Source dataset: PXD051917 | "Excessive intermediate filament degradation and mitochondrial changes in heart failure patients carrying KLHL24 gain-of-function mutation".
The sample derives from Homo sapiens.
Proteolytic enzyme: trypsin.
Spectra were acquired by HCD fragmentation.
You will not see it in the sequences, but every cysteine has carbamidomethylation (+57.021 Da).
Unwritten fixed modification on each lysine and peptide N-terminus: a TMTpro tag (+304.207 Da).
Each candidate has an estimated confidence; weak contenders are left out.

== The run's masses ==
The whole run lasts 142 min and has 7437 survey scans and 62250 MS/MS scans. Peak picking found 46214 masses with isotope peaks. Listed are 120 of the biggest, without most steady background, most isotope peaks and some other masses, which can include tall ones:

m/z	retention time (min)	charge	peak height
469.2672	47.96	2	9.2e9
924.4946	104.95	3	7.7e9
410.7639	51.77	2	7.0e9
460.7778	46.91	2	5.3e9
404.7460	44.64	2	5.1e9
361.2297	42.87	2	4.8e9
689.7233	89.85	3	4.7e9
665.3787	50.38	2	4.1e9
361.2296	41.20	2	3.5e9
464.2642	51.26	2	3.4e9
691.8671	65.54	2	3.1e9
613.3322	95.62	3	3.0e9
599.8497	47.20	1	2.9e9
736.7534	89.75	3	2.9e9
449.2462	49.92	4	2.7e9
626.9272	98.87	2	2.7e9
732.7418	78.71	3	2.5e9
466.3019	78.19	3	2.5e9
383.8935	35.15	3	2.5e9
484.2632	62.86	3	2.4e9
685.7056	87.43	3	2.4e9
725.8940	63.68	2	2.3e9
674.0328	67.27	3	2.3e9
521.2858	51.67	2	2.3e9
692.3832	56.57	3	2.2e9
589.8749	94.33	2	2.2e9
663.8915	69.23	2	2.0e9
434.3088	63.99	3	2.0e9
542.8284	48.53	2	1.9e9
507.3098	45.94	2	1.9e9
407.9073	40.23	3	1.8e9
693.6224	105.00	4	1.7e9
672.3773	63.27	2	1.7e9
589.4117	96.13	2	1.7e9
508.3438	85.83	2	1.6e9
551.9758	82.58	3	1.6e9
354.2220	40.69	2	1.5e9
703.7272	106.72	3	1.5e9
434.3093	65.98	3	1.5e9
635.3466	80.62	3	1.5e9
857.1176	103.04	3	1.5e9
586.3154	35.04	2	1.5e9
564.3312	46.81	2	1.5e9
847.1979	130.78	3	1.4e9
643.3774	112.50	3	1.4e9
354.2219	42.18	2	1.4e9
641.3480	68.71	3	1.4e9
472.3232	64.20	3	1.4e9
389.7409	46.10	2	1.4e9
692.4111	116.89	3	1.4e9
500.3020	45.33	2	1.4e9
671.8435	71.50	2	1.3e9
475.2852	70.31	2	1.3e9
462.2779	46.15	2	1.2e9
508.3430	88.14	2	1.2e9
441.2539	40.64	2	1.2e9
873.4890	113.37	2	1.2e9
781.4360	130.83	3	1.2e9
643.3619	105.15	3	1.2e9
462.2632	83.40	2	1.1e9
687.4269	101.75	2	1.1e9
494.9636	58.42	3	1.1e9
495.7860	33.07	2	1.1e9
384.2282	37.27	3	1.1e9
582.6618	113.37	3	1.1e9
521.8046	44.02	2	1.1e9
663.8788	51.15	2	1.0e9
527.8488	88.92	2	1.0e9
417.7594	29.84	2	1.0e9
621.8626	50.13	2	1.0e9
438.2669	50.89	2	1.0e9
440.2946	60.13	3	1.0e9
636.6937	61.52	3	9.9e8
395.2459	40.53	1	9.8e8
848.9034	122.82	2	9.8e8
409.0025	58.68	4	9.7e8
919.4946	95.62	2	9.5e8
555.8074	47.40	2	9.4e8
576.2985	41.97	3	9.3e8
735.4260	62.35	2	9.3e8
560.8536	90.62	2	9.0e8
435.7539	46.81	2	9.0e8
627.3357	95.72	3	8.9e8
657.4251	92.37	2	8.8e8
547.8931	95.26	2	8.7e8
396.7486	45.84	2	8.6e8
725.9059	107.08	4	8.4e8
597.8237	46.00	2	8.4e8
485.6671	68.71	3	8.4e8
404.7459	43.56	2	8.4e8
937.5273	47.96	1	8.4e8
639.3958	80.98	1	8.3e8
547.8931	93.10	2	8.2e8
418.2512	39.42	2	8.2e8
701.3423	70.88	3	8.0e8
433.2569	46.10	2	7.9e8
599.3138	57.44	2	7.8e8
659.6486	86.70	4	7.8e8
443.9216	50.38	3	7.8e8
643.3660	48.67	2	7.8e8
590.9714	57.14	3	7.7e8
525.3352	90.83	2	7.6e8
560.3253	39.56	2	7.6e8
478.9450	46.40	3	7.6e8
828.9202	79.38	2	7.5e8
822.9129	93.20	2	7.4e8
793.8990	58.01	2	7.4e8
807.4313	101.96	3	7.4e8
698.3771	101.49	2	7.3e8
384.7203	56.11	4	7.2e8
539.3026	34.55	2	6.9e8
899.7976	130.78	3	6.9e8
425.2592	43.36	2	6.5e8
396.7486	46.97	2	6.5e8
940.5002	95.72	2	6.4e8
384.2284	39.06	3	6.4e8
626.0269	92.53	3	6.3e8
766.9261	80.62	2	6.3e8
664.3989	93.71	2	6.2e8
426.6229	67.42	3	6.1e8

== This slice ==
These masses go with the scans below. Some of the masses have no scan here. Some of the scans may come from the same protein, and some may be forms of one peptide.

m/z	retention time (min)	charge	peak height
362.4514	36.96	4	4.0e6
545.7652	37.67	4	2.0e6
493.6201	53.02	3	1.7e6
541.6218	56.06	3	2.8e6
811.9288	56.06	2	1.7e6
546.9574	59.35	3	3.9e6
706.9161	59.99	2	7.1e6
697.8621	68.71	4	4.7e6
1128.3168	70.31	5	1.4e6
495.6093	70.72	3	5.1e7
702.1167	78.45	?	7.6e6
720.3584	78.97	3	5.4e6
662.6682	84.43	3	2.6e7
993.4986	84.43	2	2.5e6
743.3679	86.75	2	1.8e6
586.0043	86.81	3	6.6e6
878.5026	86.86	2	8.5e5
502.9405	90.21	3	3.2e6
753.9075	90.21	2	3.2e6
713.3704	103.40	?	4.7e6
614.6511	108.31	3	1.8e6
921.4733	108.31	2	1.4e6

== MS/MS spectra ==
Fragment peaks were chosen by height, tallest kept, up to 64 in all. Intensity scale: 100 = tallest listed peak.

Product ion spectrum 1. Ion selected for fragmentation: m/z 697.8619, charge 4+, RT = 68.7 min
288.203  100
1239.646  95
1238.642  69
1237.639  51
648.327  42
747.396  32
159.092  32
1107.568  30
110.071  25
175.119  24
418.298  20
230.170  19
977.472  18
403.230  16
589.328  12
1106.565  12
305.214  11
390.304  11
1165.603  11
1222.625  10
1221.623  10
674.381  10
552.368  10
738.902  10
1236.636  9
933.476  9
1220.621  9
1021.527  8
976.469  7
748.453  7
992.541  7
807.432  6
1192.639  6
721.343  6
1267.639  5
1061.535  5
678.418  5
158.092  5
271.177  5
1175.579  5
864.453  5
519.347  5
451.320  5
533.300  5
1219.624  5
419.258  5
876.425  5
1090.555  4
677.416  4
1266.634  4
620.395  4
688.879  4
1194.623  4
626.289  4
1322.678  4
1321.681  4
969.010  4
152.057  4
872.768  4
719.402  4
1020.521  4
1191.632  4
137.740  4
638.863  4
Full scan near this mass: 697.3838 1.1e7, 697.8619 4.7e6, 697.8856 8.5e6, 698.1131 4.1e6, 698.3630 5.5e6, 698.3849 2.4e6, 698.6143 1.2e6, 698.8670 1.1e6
Identified fragments: 451.320 [y1 +K], 552.368 [y2 +T], 589.328 [y8(2+)], 638.863 [y9(2+) +V], 674.381 [y10(2+) +A], 738.902 [y11(2+) +E], 807.432 [y12(2+) +H], 864.453 [y13(2+) +N], 1021.527 [y15(2+) +WQ], 419.258 [b1 +N], 533.300 [b2 +N], 648.327 [b3 +D], 747.396 [b4 +V], 933.476 [b5 +W], 1061.535 [b6 +Q], 1175.579 [b7 +N], 721.343 [b9(2+) +HE], 719.402 [a4], 626.289 [internal-PGRAED], 110.071 [Imm-H], 159.092 [Imm-W], 305.214 [whole tag]
Call: NNDVWQNHEAVPGRAEDTK
Chance of being right: 99%
Other possibilities: none in contention
Probable second peptide in the scan: ITTGAQDDLR (2+, m/z 697.38): 175.119 [y1], 288.203 [y2], 403.230 [y3], 519.347 [b2], 620.395 [b3], 677.416 [b4], 748.453 [b5], 976.469 [y9], 1106.565 [b8]

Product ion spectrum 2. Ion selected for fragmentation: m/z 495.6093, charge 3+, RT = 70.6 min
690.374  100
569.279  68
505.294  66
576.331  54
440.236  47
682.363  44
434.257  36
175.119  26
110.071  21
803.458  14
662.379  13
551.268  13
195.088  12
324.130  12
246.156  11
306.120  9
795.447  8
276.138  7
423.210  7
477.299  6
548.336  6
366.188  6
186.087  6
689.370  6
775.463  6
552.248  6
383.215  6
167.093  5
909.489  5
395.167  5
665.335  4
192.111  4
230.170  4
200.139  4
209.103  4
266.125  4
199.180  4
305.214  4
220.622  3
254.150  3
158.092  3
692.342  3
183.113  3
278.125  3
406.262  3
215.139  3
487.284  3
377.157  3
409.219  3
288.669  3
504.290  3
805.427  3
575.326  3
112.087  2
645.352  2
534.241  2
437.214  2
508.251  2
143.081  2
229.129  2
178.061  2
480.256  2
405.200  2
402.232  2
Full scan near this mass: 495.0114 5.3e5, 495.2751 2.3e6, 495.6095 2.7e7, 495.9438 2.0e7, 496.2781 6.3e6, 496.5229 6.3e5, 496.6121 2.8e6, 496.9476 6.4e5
Identified fragments: 175.119 [y1 +R], 246.156 [y2 +A], 383.215 [y3 +H], 192.111 [y3(2+)], 440.236 [y4 +G], 220.622 [y4(2+)], 569.279 [y5 +E], 682.363 [y6 +L], 795.447 [y7 +L], 909.489 [y8 +N], 434.257 [b1 +E], 505.294 [b2 +A], 576.331 [b3 +A], 690.374 [b4 +N], 803.458 [b5 +L], 158.092 [y1-NH3], 229.129 [y2-NH3], 366.188 [y3-NH3], 423.210 [y4-NH3], 551.268 [y5-H2O], 552.248 [y5-NH3], 276.138 [y5-H2O(2+)], 665.335 [y6-NH3], 487.284 [b2-H2O], 406.262 [a1], 477.299 [a2], 548.336 [a3], 662.379 [a4], 775.463 [a5], 143.081 [internal-AA], 167.093 [internal-GH-CO], 186.087 [internal-AN], 195.088 [internal-GH], 209.103 [internal-HA], 266.125 [internal-GHA], 306.120 [internal-EGH-H2O], 324.130 [internal-EGH], 395.167 [internal-EGHA], 437.214 [internal-LEGH], 110.071 [Imm-H], 112.087 [Imm-R-NH3], 305.214 [whole tag]
Call: EAANLLEGHAR
Chance of being right: 99%
Other possibilities: none in contention

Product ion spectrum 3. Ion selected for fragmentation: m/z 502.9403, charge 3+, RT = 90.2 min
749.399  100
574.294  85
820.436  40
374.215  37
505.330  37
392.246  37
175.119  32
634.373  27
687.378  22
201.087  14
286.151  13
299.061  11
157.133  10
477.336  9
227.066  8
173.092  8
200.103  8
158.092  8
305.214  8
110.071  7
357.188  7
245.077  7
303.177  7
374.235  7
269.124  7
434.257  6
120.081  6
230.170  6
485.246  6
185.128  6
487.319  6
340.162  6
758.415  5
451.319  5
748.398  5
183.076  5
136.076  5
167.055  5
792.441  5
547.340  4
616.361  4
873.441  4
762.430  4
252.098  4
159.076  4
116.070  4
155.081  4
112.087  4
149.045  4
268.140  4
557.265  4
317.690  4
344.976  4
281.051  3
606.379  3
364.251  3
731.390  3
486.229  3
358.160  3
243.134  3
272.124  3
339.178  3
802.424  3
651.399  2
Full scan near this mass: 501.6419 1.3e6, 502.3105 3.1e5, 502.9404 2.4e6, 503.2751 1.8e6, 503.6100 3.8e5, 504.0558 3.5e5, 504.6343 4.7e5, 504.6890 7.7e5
Identified fragments: 175.119 [y1 +R], 303.177 [y2 +Q], 374.215 [y3 +A], 574.294 [y5 +AE], 687.378 [y6 +L], 758.415 [y7 +A], 873.441 [y8 +D], 392.246 [b1 +S], 505.330 [b2 +L], 634.373 [b3 +E], 749.399 [b4 +D], 820.436 [b5 +A], 158.092 [y1-NH3], 286.151 [y2-NH3], 357.188 [y3-NH3], 485.246 [y4-H2O], 486.229 [y4-NH3], 557.265 [y5-NH3], 487.319 [b2-H2O], 616.361 [b3-H2O], 731.390 [b4-H2O], 802.424 [b5-H2O], 364.251 [a1], 477.336 [a2], 606.379 [a3], 792.441 [a5], 157.133 [internal-AL-CO], 173.092 [internal-AE-CO], 183.076 [internal-AE-H2O], 185.128 [internal-AL], 200.103 [internal-AQ], 201.087 [internal-AE], 227.066 [internal-ED-H2O], 243.134 [internal-LE], 245.077 [internal-ED], 272.124 [internal-AEA], 358.160 [internal-LED], 112.087 [Imm-R-NH3], 305.214 [whole tag]
Call: SLEDALAEAQR
Chance of being right: 99%
Other possibilities: none in contention

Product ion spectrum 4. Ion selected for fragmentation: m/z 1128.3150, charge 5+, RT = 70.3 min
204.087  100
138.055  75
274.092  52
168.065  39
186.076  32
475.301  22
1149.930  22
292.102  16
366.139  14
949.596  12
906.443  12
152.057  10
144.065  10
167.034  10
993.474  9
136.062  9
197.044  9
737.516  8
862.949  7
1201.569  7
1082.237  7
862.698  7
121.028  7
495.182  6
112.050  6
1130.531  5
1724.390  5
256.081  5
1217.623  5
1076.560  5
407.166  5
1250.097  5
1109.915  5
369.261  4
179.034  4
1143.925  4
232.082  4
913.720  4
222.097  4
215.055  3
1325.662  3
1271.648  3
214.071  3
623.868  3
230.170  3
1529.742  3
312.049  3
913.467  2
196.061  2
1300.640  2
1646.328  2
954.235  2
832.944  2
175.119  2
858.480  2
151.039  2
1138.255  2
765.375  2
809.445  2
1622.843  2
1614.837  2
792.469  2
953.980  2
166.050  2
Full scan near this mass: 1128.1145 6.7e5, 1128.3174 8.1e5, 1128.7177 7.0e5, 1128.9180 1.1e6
Identified fragments: 175.119 [y1 +R], 906.443 [y8], 993.474 [y9 +S], 1130.531 [y10 +H], 1201.569 [y11 +A], 1300.640 [y12 +V], 1529.742 [y14 +TQ], 765.375 [y14(2+)], 737.516 [b1 +K], 369.261 [b1(2+)], 949.596 [b3 +PD], 475.301 [b3(2+)], 623.868 [b6(2+) +PAE], 858.480 [b10(2+)], 138.055 [HexNAc fragment], 144.065 [HexNAc fragment], 168.065 [HexNAc-2H2O], 186.076 [HexNAc-H2O], 204.087 [HexNAc], 274.092 [NeuAc-H2O], 292.102 [NeuAc], 366.139 [HexHexNAc], 862.698 [Y1(4+)], 913.467 [Y2(4+)], 953.980 [Y3(4+)], 1082.237 [Y0(3+)], 1149.930 [Y1(3+)], 1217.623 [Y2(3+)], 1271.648 [Y3(3+)], 1325.662 [Y4(3+)], 1622.843 [Y0(2+)], 1724.390 [Y1(2+)], 862.949 [Y1(4+) 13C], 913.720 [Y2(4+) 13C], 954.235 [Y3(4+) 13C]
Call: KPDPAEQQNVTQVAHSPQGYNTAR carrying about 2393 Da of N-glycan of unsettled composition
Chance of being right: 90%
Other possibilities: none in contention

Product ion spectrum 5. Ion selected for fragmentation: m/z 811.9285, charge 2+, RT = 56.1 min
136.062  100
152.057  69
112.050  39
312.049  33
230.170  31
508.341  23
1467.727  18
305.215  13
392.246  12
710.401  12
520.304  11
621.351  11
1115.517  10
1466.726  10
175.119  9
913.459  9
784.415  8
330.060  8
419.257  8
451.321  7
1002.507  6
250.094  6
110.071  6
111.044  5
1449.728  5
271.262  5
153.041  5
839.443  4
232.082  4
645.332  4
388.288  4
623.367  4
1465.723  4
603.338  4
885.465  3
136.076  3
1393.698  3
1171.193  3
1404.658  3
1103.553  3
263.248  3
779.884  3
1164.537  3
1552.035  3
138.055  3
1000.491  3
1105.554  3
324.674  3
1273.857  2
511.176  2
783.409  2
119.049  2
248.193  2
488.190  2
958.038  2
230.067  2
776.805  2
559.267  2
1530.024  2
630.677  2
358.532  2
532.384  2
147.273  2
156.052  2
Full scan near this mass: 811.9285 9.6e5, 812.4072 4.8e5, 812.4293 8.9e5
Identified fragments: 451.321 [y1 +K], 508.341 [y2 +G], 623.367 [y3 +D], 710.401 [y4 +S], 839.443 [y5 +E], 1002.507 [y6 +Y], 1103.553 [y7 +T], 392.246 [b1 +S], 520.304 [b2 +Q], 621.351 [b3 +T], 784.415 [b4 +Y], 913.459 [b5 +E], 1000.491 [b6 +S], 1115.517 [b7 +D], 603.338 [b3-H2O], 885.465 [a5], 136.076 [Imm-Y], 305.215 [whole tag]
Call: SQTYESDGK
Chance of being right: 99%
Other possibilities: none in contention

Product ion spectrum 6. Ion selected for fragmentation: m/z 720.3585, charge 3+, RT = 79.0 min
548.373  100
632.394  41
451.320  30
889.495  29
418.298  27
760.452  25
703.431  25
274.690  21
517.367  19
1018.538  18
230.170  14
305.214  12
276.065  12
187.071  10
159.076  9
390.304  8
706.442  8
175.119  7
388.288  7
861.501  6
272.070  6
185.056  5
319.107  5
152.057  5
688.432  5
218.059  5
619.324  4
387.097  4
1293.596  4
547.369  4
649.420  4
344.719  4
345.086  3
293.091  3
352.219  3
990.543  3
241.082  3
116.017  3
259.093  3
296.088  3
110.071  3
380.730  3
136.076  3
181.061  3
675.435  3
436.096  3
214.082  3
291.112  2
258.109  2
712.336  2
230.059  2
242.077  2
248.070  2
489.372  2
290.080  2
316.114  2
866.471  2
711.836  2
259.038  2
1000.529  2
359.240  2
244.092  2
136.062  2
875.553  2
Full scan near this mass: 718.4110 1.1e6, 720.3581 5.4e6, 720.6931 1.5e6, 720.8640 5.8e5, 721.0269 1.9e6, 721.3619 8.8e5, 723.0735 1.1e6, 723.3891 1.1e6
Identified fragments: 451.320 [y1 +K], 548.373 [y2 +P], 274.690 [y2(2+)], 649.420 [y3 +T], 706.442 [y4 +G], 866.471 [y5 +C], 418.298 [b1 +L], 517.367 [b2 +V], 632.394 [b3 +D], 703.431 [b4 +A], 760.452 [b5 +G], 889.495 [b6 +E], 1018.538 [b7 +E], 1293.596 [b9 +CD], 688.432 [y4-H2O], 344.719 [y4-H2O(2+)], 1000.529 [b7-H2O], 390.304 [a1], 489.372 [a2], 675.435 [a4], 861.501 [a6], 990.543 [a7], 159.076 [internal-GT], 187.071 [internal-DA], 218.059 [internal-CG], 241.082 [internal-EE-H2O], 244.092 [internal-DAG], 248.070 [internal-CD-CO], 258.109 [internal-AGE], 259.093 [internal-EE], 272.070 [internal-EC-H2O], 276.065 [internal-CD], 290.080 [internal-EC], 316.114 [internal-GEE], 319.107 [internal-CGT], 436.096 [internal-CDC], 305.214 [whole tag]
Call: LVDAGEECDCGTPK
Chance of being right: 99%
Other possibilities: none in contention

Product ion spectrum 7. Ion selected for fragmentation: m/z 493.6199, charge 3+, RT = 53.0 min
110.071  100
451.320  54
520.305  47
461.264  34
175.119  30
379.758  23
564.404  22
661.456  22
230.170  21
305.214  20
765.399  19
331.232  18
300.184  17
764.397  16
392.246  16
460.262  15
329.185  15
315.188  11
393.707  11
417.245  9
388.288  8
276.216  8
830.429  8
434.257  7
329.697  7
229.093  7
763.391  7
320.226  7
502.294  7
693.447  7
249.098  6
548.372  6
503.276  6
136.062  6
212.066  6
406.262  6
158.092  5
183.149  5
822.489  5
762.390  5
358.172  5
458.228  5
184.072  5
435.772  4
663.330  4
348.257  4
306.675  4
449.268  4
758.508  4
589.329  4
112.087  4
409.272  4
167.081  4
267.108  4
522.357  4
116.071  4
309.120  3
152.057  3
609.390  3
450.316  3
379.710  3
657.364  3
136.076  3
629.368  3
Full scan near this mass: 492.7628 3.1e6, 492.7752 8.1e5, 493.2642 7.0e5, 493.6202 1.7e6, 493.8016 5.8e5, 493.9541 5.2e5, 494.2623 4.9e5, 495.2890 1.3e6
Identified fragments: 451.320 [y1 +K], 564.404 [y2 +L], 693.447 [y3 +E], 822.489 [y4 +E], 392.246 [b1 +S], 520.305 [b2 +Q], 657.364 [b3 +H], 329.185 [b3(2+)], 393.707 [b4(2+) +E], 458.228 [b5(2+) +E], 502.294 [b2-H2O], 503.276 [b2-NH3], 629.368 [a3], 249.098 [internal-HE-H2O], 267.108 [internal-HE], 110.071 [Imm-H], 305.214 [whole tag]
Call: SQHEELK
Chance of being right: 99%
Other possibilities: none in contention

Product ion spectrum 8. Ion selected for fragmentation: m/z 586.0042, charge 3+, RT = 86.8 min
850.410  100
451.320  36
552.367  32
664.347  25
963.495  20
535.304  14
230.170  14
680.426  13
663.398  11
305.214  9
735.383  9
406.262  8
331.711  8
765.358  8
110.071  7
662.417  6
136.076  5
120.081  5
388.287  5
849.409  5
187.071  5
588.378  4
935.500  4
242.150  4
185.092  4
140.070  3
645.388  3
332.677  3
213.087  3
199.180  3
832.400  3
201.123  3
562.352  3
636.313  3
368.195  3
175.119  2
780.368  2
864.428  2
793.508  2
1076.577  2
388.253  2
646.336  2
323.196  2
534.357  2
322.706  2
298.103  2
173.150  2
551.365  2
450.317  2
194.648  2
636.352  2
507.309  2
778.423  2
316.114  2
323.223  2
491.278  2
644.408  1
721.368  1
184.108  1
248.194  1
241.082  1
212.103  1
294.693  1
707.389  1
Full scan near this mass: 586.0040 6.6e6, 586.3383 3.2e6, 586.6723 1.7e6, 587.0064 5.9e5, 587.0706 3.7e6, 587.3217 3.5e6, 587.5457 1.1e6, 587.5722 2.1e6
Identified fragments: 451.320 [y1 +K], 552.367 [y2 +T], 680.426 [y3 +Q], 793.508 [y4 +L], 406.262 [b1 +T], 535.304 [b2 +E], 664.347 [b3 +E], 735.383 [b4 +A], 850.410 [b5 +D], 963.495 [b6 +L], 1076.577 [b7 +L], 534.357 [y2-H2O], 662.417 [y3-H2O], 663.398 [y3-NH3], 331.711 [y3-H2O(2+)], 388.253 [y4-H2O(2+)], 646.336 [b3-H2O], 832.400 [b5-H2O], 507.309 [a2], 636.352 [a3], 707.389 [a4], 935.500 [a6], 187.071 [internal-AD], 242.150 [internal-LQ], 298.103 [internal-EAD-H2O], 316.114 [internal-EAD], 305.214 [whole tag]
Call: TEEADLLQTK
Chance of being right: 99%
Other possibilities: none in contention

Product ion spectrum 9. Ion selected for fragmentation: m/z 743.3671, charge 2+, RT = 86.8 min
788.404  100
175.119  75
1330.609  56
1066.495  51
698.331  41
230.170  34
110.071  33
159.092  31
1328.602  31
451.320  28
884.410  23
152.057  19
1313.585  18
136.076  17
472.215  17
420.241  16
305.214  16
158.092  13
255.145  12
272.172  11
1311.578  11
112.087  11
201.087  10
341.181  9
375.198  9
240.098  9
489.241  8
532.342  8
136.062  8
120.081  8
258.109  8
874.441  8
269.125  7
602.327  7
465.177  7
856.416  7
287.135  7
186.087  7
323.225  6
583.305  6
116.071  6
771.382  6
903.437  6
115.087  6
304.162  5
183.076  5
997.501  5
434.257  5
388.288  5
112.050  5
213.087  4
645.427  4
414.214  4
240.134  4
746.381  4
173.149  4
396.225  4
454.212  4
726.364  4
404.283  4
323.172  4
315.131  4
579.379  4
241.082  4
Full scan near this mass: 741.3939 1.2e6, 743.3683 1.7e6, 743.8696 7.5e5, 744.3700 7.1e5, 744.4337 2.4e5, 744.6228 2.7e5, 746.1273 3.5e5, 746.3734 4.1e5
Identified fragments: 175.119 [y1 +R], 304.162 [y2 +E], 375.198 [y3 +A], 489.241 [y4 +N], 602.327 [y5 +I], 788.404 [y6 +W], 903.437 [y7 +D], 1066.495 [y8 +Y], 420.241 [b1 +D], 583.305 [b2 +Y], 698.331 [b3 +D], 884.410 [b4 +W], 997.501 [b5 +I], 158.092 [y1-NH3], 287.135 [y2-NH3], 472.215 [y4-NH3], 771.382 [y6-NH3], 856.416 [a4], 183.076 [internal-AE-H2O], 186.087 [internal-NA], 201.087 [internal-AE], 315.131 [internal-NAE], 414.214 [internal-WIN], 465.177 [internal-YDW], 112.087 [Imm-R-NH3], 136.076 [Imm-Y], 159.092 [Imm-W], 305.214 [whole tag]
Call: DYDWINAER
Chance of being right: 99%
Other possibilities: none in contention

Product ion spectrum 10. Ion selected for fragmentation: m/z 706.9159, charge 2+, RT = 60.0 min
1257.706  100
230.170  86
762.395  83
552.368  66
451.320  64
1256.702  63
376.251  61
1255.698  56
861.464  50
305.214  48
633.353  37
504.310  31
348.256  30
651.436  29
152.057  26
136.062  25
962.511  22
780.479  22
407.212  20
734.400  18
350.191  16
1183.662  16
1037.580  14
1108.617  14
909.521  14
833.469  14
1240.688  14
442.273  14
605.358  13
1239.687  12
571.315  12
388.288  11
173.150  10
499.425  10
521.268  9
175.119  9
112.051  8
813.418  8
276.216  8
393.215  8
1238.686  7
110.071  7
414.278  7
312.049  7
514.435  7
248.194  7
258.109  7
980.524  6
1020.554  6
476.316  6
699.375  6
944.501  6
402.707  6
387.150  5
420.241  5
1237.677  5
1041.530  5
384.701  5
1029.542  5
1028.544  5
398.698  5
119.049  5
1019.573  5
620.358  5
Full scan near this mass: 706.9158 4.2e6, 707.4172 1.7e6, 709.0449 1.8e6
Identified fragments: 451.320 [y1 +K], 552.368 [y2 +T], 651.436 [y3 +V], 780.479 [y4 +E], 909.521 [y5 +E], 1037.580 [y6 +Q], 376.251 [b1 +A], 504.310 [b2 +Q], 633.353 [b3 +E], 762.395 [b4 +E], 861.464 [b5 +V], 962.511 [b6 +T], 1019.573 [y6-H2O], 1020.554 [y6-NH3], 944.501 [b6-H2O], 348.256 [a1], 476.316 [a2], 605.358 [a3], 734.400 [a4], 833.469 [a5], 258.109 [internal-QE], 387.150 [internal-QEE], 305.214 [whole tag]
Call: AQEEVTK
Chance of being right: 99%
Other possibilities: none in contention

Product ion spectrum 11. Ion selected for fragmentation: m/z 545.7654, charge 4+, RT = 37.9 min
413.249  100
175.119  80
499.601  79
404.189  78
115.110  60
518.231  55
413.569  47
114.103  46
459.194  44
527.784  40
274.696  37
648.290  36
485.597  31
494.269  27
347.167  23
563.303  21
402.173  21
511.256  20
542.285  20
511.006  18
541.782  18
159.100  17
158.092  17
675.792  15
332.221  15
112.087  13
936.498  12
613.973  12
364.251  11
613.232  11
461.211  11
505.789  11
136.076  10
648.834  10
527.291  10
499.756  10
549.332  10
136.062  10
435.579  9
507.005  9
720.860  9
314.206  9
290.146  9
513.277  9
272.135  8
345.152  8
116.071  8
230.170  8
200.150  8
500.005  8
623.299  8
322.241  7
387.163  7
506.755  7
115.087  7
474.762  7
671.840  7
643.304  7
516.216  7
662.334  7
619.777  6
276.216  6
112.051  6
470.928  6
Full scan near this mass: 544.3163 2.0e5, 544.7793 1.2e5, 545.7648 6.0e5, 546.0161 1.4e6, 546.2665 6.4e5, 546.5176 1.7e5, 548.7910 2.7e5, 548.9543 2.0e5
Identified fragments: nothing assigned
Call: unassigned

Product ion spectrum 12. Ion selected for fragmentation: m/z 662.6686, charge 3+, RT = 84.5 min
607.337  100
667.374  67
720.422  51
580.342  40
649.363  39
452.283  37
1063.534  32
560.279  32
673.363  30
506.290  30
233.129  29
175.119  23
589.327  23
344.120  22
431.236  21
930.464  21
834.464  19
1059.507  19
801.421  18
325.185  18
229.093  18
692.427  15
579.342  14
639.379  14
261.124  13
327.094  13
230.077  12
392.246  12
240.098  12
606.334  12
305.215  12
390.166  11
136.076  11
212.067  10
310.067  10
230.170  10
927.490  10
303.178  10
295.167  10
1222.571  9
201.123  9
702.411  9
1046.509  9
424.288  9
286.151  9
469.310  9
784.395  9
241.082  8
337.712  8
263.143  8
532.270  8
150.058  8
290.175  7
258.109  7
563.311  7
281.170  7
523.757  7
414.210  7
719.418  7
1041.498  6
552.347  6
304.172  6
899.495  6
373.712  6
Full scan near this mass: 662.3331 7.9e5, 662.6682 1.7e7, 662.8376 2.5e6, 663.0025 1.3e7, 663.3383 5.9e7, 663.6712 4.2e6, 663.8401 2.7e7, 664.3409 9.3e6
Identified fragments: 175.119 [y1 +R], 303.178 [y2 +Q], 431.236 [y3 +Q], 560.279 [y4 +E], 673.363 [y5 +L], 801.421 [y6 +Q], 930.464 [y7 +E], 1059.507 [y8 +E], 1222.571 [y9 +Y], 452.283 [b1 +F], 580.342 [b2 +Q], 667.374 [b3 +S], 927.490 [b5 +PY], 286.151 [y2-NH3], 414.210 [y3-NH3], 784.395 [y6-NH3], 1041.498 [y8-H2O], 563.311 [b2-NH3], 649.363 [b3-H2O], 424.288 [a1], 552.347 [a2], 639.379 [a3], 899.495 [a5], 233.129 [internal-PY-CO], 240.098 [internal-EQ-H2O], 258.109 [internal-EQ], 261.124 [internal-PY], 390.166 [internal-PYE], 136.076 [Imm-Y], 305.215 [whole tag]
Call: FQSPYEEQLEQQR
Chance of being right: 99%
Other possibilities: none in contention

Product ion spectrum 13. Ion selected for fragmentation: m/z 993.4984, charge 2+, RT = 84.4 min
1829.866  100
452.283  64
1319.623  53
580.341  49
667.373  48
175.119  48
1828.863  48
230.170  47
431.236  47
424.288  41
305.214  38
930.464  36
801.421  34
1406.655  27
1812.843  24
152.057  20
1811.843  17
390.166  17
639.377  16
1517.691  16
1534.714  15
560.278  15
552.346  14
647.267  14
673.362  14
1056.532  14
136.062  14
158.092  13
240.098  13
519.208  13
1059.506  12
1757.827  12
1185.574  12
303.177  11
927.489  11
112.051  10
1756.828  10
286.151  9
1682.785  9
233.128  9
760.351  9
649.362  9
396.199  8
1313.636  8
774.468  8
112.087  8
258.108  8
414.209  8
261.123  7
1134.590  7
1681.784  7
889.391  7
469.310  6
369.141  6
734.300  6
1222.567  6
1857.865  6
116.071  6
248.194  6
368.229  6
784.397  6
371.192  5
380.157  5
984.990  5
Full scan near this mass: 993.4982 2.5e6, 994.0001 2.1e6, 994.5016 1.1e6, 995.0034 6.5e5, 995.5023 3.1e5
The same neutral mass as scan 12, at another charge and at about the same time. Shared peaks include scan 12's y2, y3, y4, y5, y6, y7, y8 and y9.
Identified fragments: 175.119 [y1 +R], 303.177 [y2 +Q], 431.236 [y3 +Q], 560.278 [y4 +E], 673.362 [y5 +L], 801.421 [y6 +Q], 930.464 [y7 +E], 1059.506 [y8 +E], 1222.567 [y9 +Y], 1319.623 [y10 +P], 1406.655 [y11 +S], 1534.714 [y12 +Q], 452.283 [b1 +F], 580.341 [b2 +Q], 667.373 [b3 +S], 927.489 [b5 +PY], 1056.532 [b6 +E], 1185.574 [b7 +E], 1313.636 [b8 +Q], 158.092 [y1-NH3], 286.151 [y2-NH3], 414.209 [y3-NH3], 784.397 [y6-NH3], 1517.691 [y12-NH3], 649.362 [b3-H2O], 424.288 [a1], 552.346 [a2], 639.377 [a3], 984.990 [parent-NH3(2+)], 233.128 [internal-PY-CO], 240.098 [internal-EQ-H2O], 258.108 [internal-EQ], 261.123 [internal-PY], 371.192 [internal-EQL], 390.166 [internal-PYE], 519.208 [internal-PYEE], 647.267 [internal-PYEEQ], 760.351 [internal-PYEEQL], 112.087 [Imm-R-NH3], 305.214 [whole tag]
Call: FQSPYEEQLEQQR
Chance of being right: 99%
Other possibilities: none in contention

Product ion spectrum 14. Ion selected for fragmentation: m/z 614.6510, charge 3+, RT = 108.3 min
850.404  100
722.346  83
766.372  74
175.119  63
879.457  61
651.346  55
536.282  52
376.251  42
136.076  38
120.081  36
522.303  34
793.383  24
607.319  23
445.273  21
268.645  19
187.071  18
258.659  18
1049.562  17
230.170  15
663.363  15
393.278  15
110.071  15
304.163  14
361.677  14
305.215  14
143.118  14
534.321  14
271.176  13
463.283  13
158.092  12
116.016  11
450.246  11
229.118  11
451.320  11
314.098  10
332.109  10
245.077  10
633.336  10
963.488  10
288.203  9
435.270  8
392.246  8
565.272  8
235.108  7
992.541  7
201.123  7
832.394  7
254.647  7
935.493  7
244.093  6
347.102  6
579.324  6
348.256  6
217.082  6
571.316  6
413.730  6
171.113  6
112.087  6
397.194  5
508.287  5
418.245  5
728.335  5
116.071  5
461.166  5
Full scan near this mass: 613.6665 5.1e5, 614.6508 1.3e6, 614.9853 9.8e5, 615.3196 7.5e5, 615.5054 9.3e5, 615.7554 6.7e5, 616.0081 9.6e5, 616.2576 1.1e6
Identified fragments: 175.119 [y1 +R], 288.203 [y2 +L], 435.270 [y3 +F], 522.303 [y4 +S], 651.346 [y5 +E], 766.372 [y6 +D], 879.457 [y7 +L], 992.541 [y8 +L], 1049.562 [y9 +G], 376.251 [b1 +A], 536.282 [b2 +C], 607.319 [b3 +A], 722.346 [b4 +D], 793.383 [b5 +A], 850.404 [b6 +G], 963.488 [b7 +L], 158.092 [y1-NH3], 271.176 [y2-NH3], 418.245 [y3-NH3], 633.336 [y5-H2O], 832.394 [b6-H2O], 348.256 [a1], 508.287 [a2], 579.324 [a3], 935.493 [a7], 143.118 [internal-GL-CO], 171.113 [internal-GL], 187.071 [internal-AD], 201.123 [internal-LD-CO], 217.082 [internal-ES], 229.118 [internal-LD], 235.108 [internal-SF], 244.093 [internal-DAG], 245.077 [internal-DE], 314.098 [internal-DES-H2O], 332.109 [internal-DES], 347.102 [internal-CAD], 112.087 [Imm-R-NH3], 120.081 [Imm-F], 305.215 [whole tag]
Call: ACADAGLLDESFLR
Chance of being right: 99%
Other possibilities: none in contention

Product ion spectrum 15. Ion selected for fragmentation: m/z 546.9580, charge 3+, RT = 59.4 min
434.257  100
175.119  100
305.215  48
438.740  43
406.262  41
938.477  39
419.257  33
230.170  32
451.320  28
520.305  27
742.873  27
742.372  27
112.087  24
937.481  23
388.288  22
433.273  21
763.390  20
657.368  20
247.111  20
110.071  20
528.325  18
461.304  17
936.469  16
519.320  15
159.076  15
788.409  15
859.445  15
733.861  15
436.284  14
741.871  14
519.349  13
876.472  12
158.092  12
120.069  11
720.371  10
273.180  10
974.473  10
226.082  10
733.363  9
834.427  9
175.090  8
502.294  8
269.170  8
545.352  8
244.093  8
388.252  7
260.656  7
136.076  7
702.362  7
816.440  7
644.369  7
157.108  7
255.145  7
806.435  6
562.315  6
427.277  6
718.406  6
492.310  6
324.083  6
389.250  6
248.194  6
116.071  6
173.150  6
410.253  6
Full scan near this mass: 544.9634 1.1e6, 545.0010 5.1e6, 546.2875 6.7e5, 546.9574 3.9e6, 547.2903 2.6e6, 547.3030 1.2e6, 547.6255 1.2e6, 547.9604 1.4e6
Identified fragments: 175.119 [y1 +R], 545.352 [y4 +TLR], 273.180 [y4(2+)], 876.472 [y7 +AME], 438.740 [y7(2+)], 406.262 [b1 +T], 520.305 [b2 +N], 763.390 [b4 +QD], 834.427 [b5 +A], 157.108 [y1-H2O], 158.092 [y1-NH3], 427.277 [y3-NH3], 528.325 [y4-NH3], 657.368 [y5-NH3], 788.409 [y6-NH3], 859.445 [y7-NH3], 974.473 [y8-NH3], 502.294 [b2-H2O], 492.310 [a2], 806.435 [a5], 112.087 [Imm-R-NH3], 305.215 [whole tag]
Call: TNQDAMETLRR
Chance of being right: 99%
Other possibilities: none in contention

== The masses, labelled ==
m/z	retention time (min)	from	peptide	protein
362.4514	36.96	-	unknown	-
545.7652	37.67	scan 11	unknown	-
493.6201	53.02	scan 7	SQHEELK	GOLIM4
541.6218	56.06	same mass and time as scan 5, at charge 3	SQTYESDGK	ADAM9
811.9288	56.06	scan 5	SQTYESDGK	ADAM9
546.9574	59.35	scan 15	TNQDAMETLRR	PARD3
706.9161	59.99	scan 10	AQEEVTK	SMC2
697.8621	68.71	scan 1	NNDVWQNHEAVPGRAEDTK	GOLIM4
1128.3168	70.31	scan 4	KPDPAEQQNVTQVAHSPQGYNTAR carrying about 2393 Da of N-glycan of unsettled composition	GOLIM4
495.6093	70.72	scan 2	EAANLLEGHAR	GOLIM4
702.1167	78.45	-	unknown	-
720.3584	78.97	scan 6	LVDAGEECDCGTPK	ADAM9
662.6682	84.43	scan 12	FQSPYEEQLEQQR	GOLIM4
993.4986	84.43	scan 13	FQSPYEEQLEQQR	GOLIM4
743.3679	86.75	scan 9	DYDWINAER	SMC2
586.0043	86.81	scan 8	TEEADLLQTK	SMC2
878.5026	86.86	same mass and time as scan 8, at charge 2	TEEADLLQTK	SMC2
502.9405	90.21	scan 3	SLEDALAEAQR	SMC2
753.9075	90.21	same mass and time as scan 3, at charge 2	SLEDALAEAQR	SMC2
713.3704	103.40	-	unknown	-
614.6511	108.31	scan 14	ACADAGLLDESFLR	UBE4B
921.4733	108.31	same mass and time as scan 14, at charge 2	ACADAGLLDESFLR	UBE4B

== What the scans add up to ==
- Scans 1, 2, 4, 7, 12 and 13: 5 peptides of Golgi integral membrane protein 4 (GOLIM4, O00461). These scans cover residues 123-129, 249-272, 285-303, 380-390 and 403-415 of its 696 residues.
- Scans 3, 8, 9 and 10: 4 peptides of Structural maintenance of chromosomes protein 2 (SMC2, O95347). These scans cover residues 298-308, 723-732, 871-877 and 937-945 of its 1197 residues.
- Scans 5 and 6: 2 peptides of Disintegrin and metalloproteinase domain-containing protein 9 (ADAM9, Q13443). These scans cover residues 421-434 and 733-741 of its 819 residues.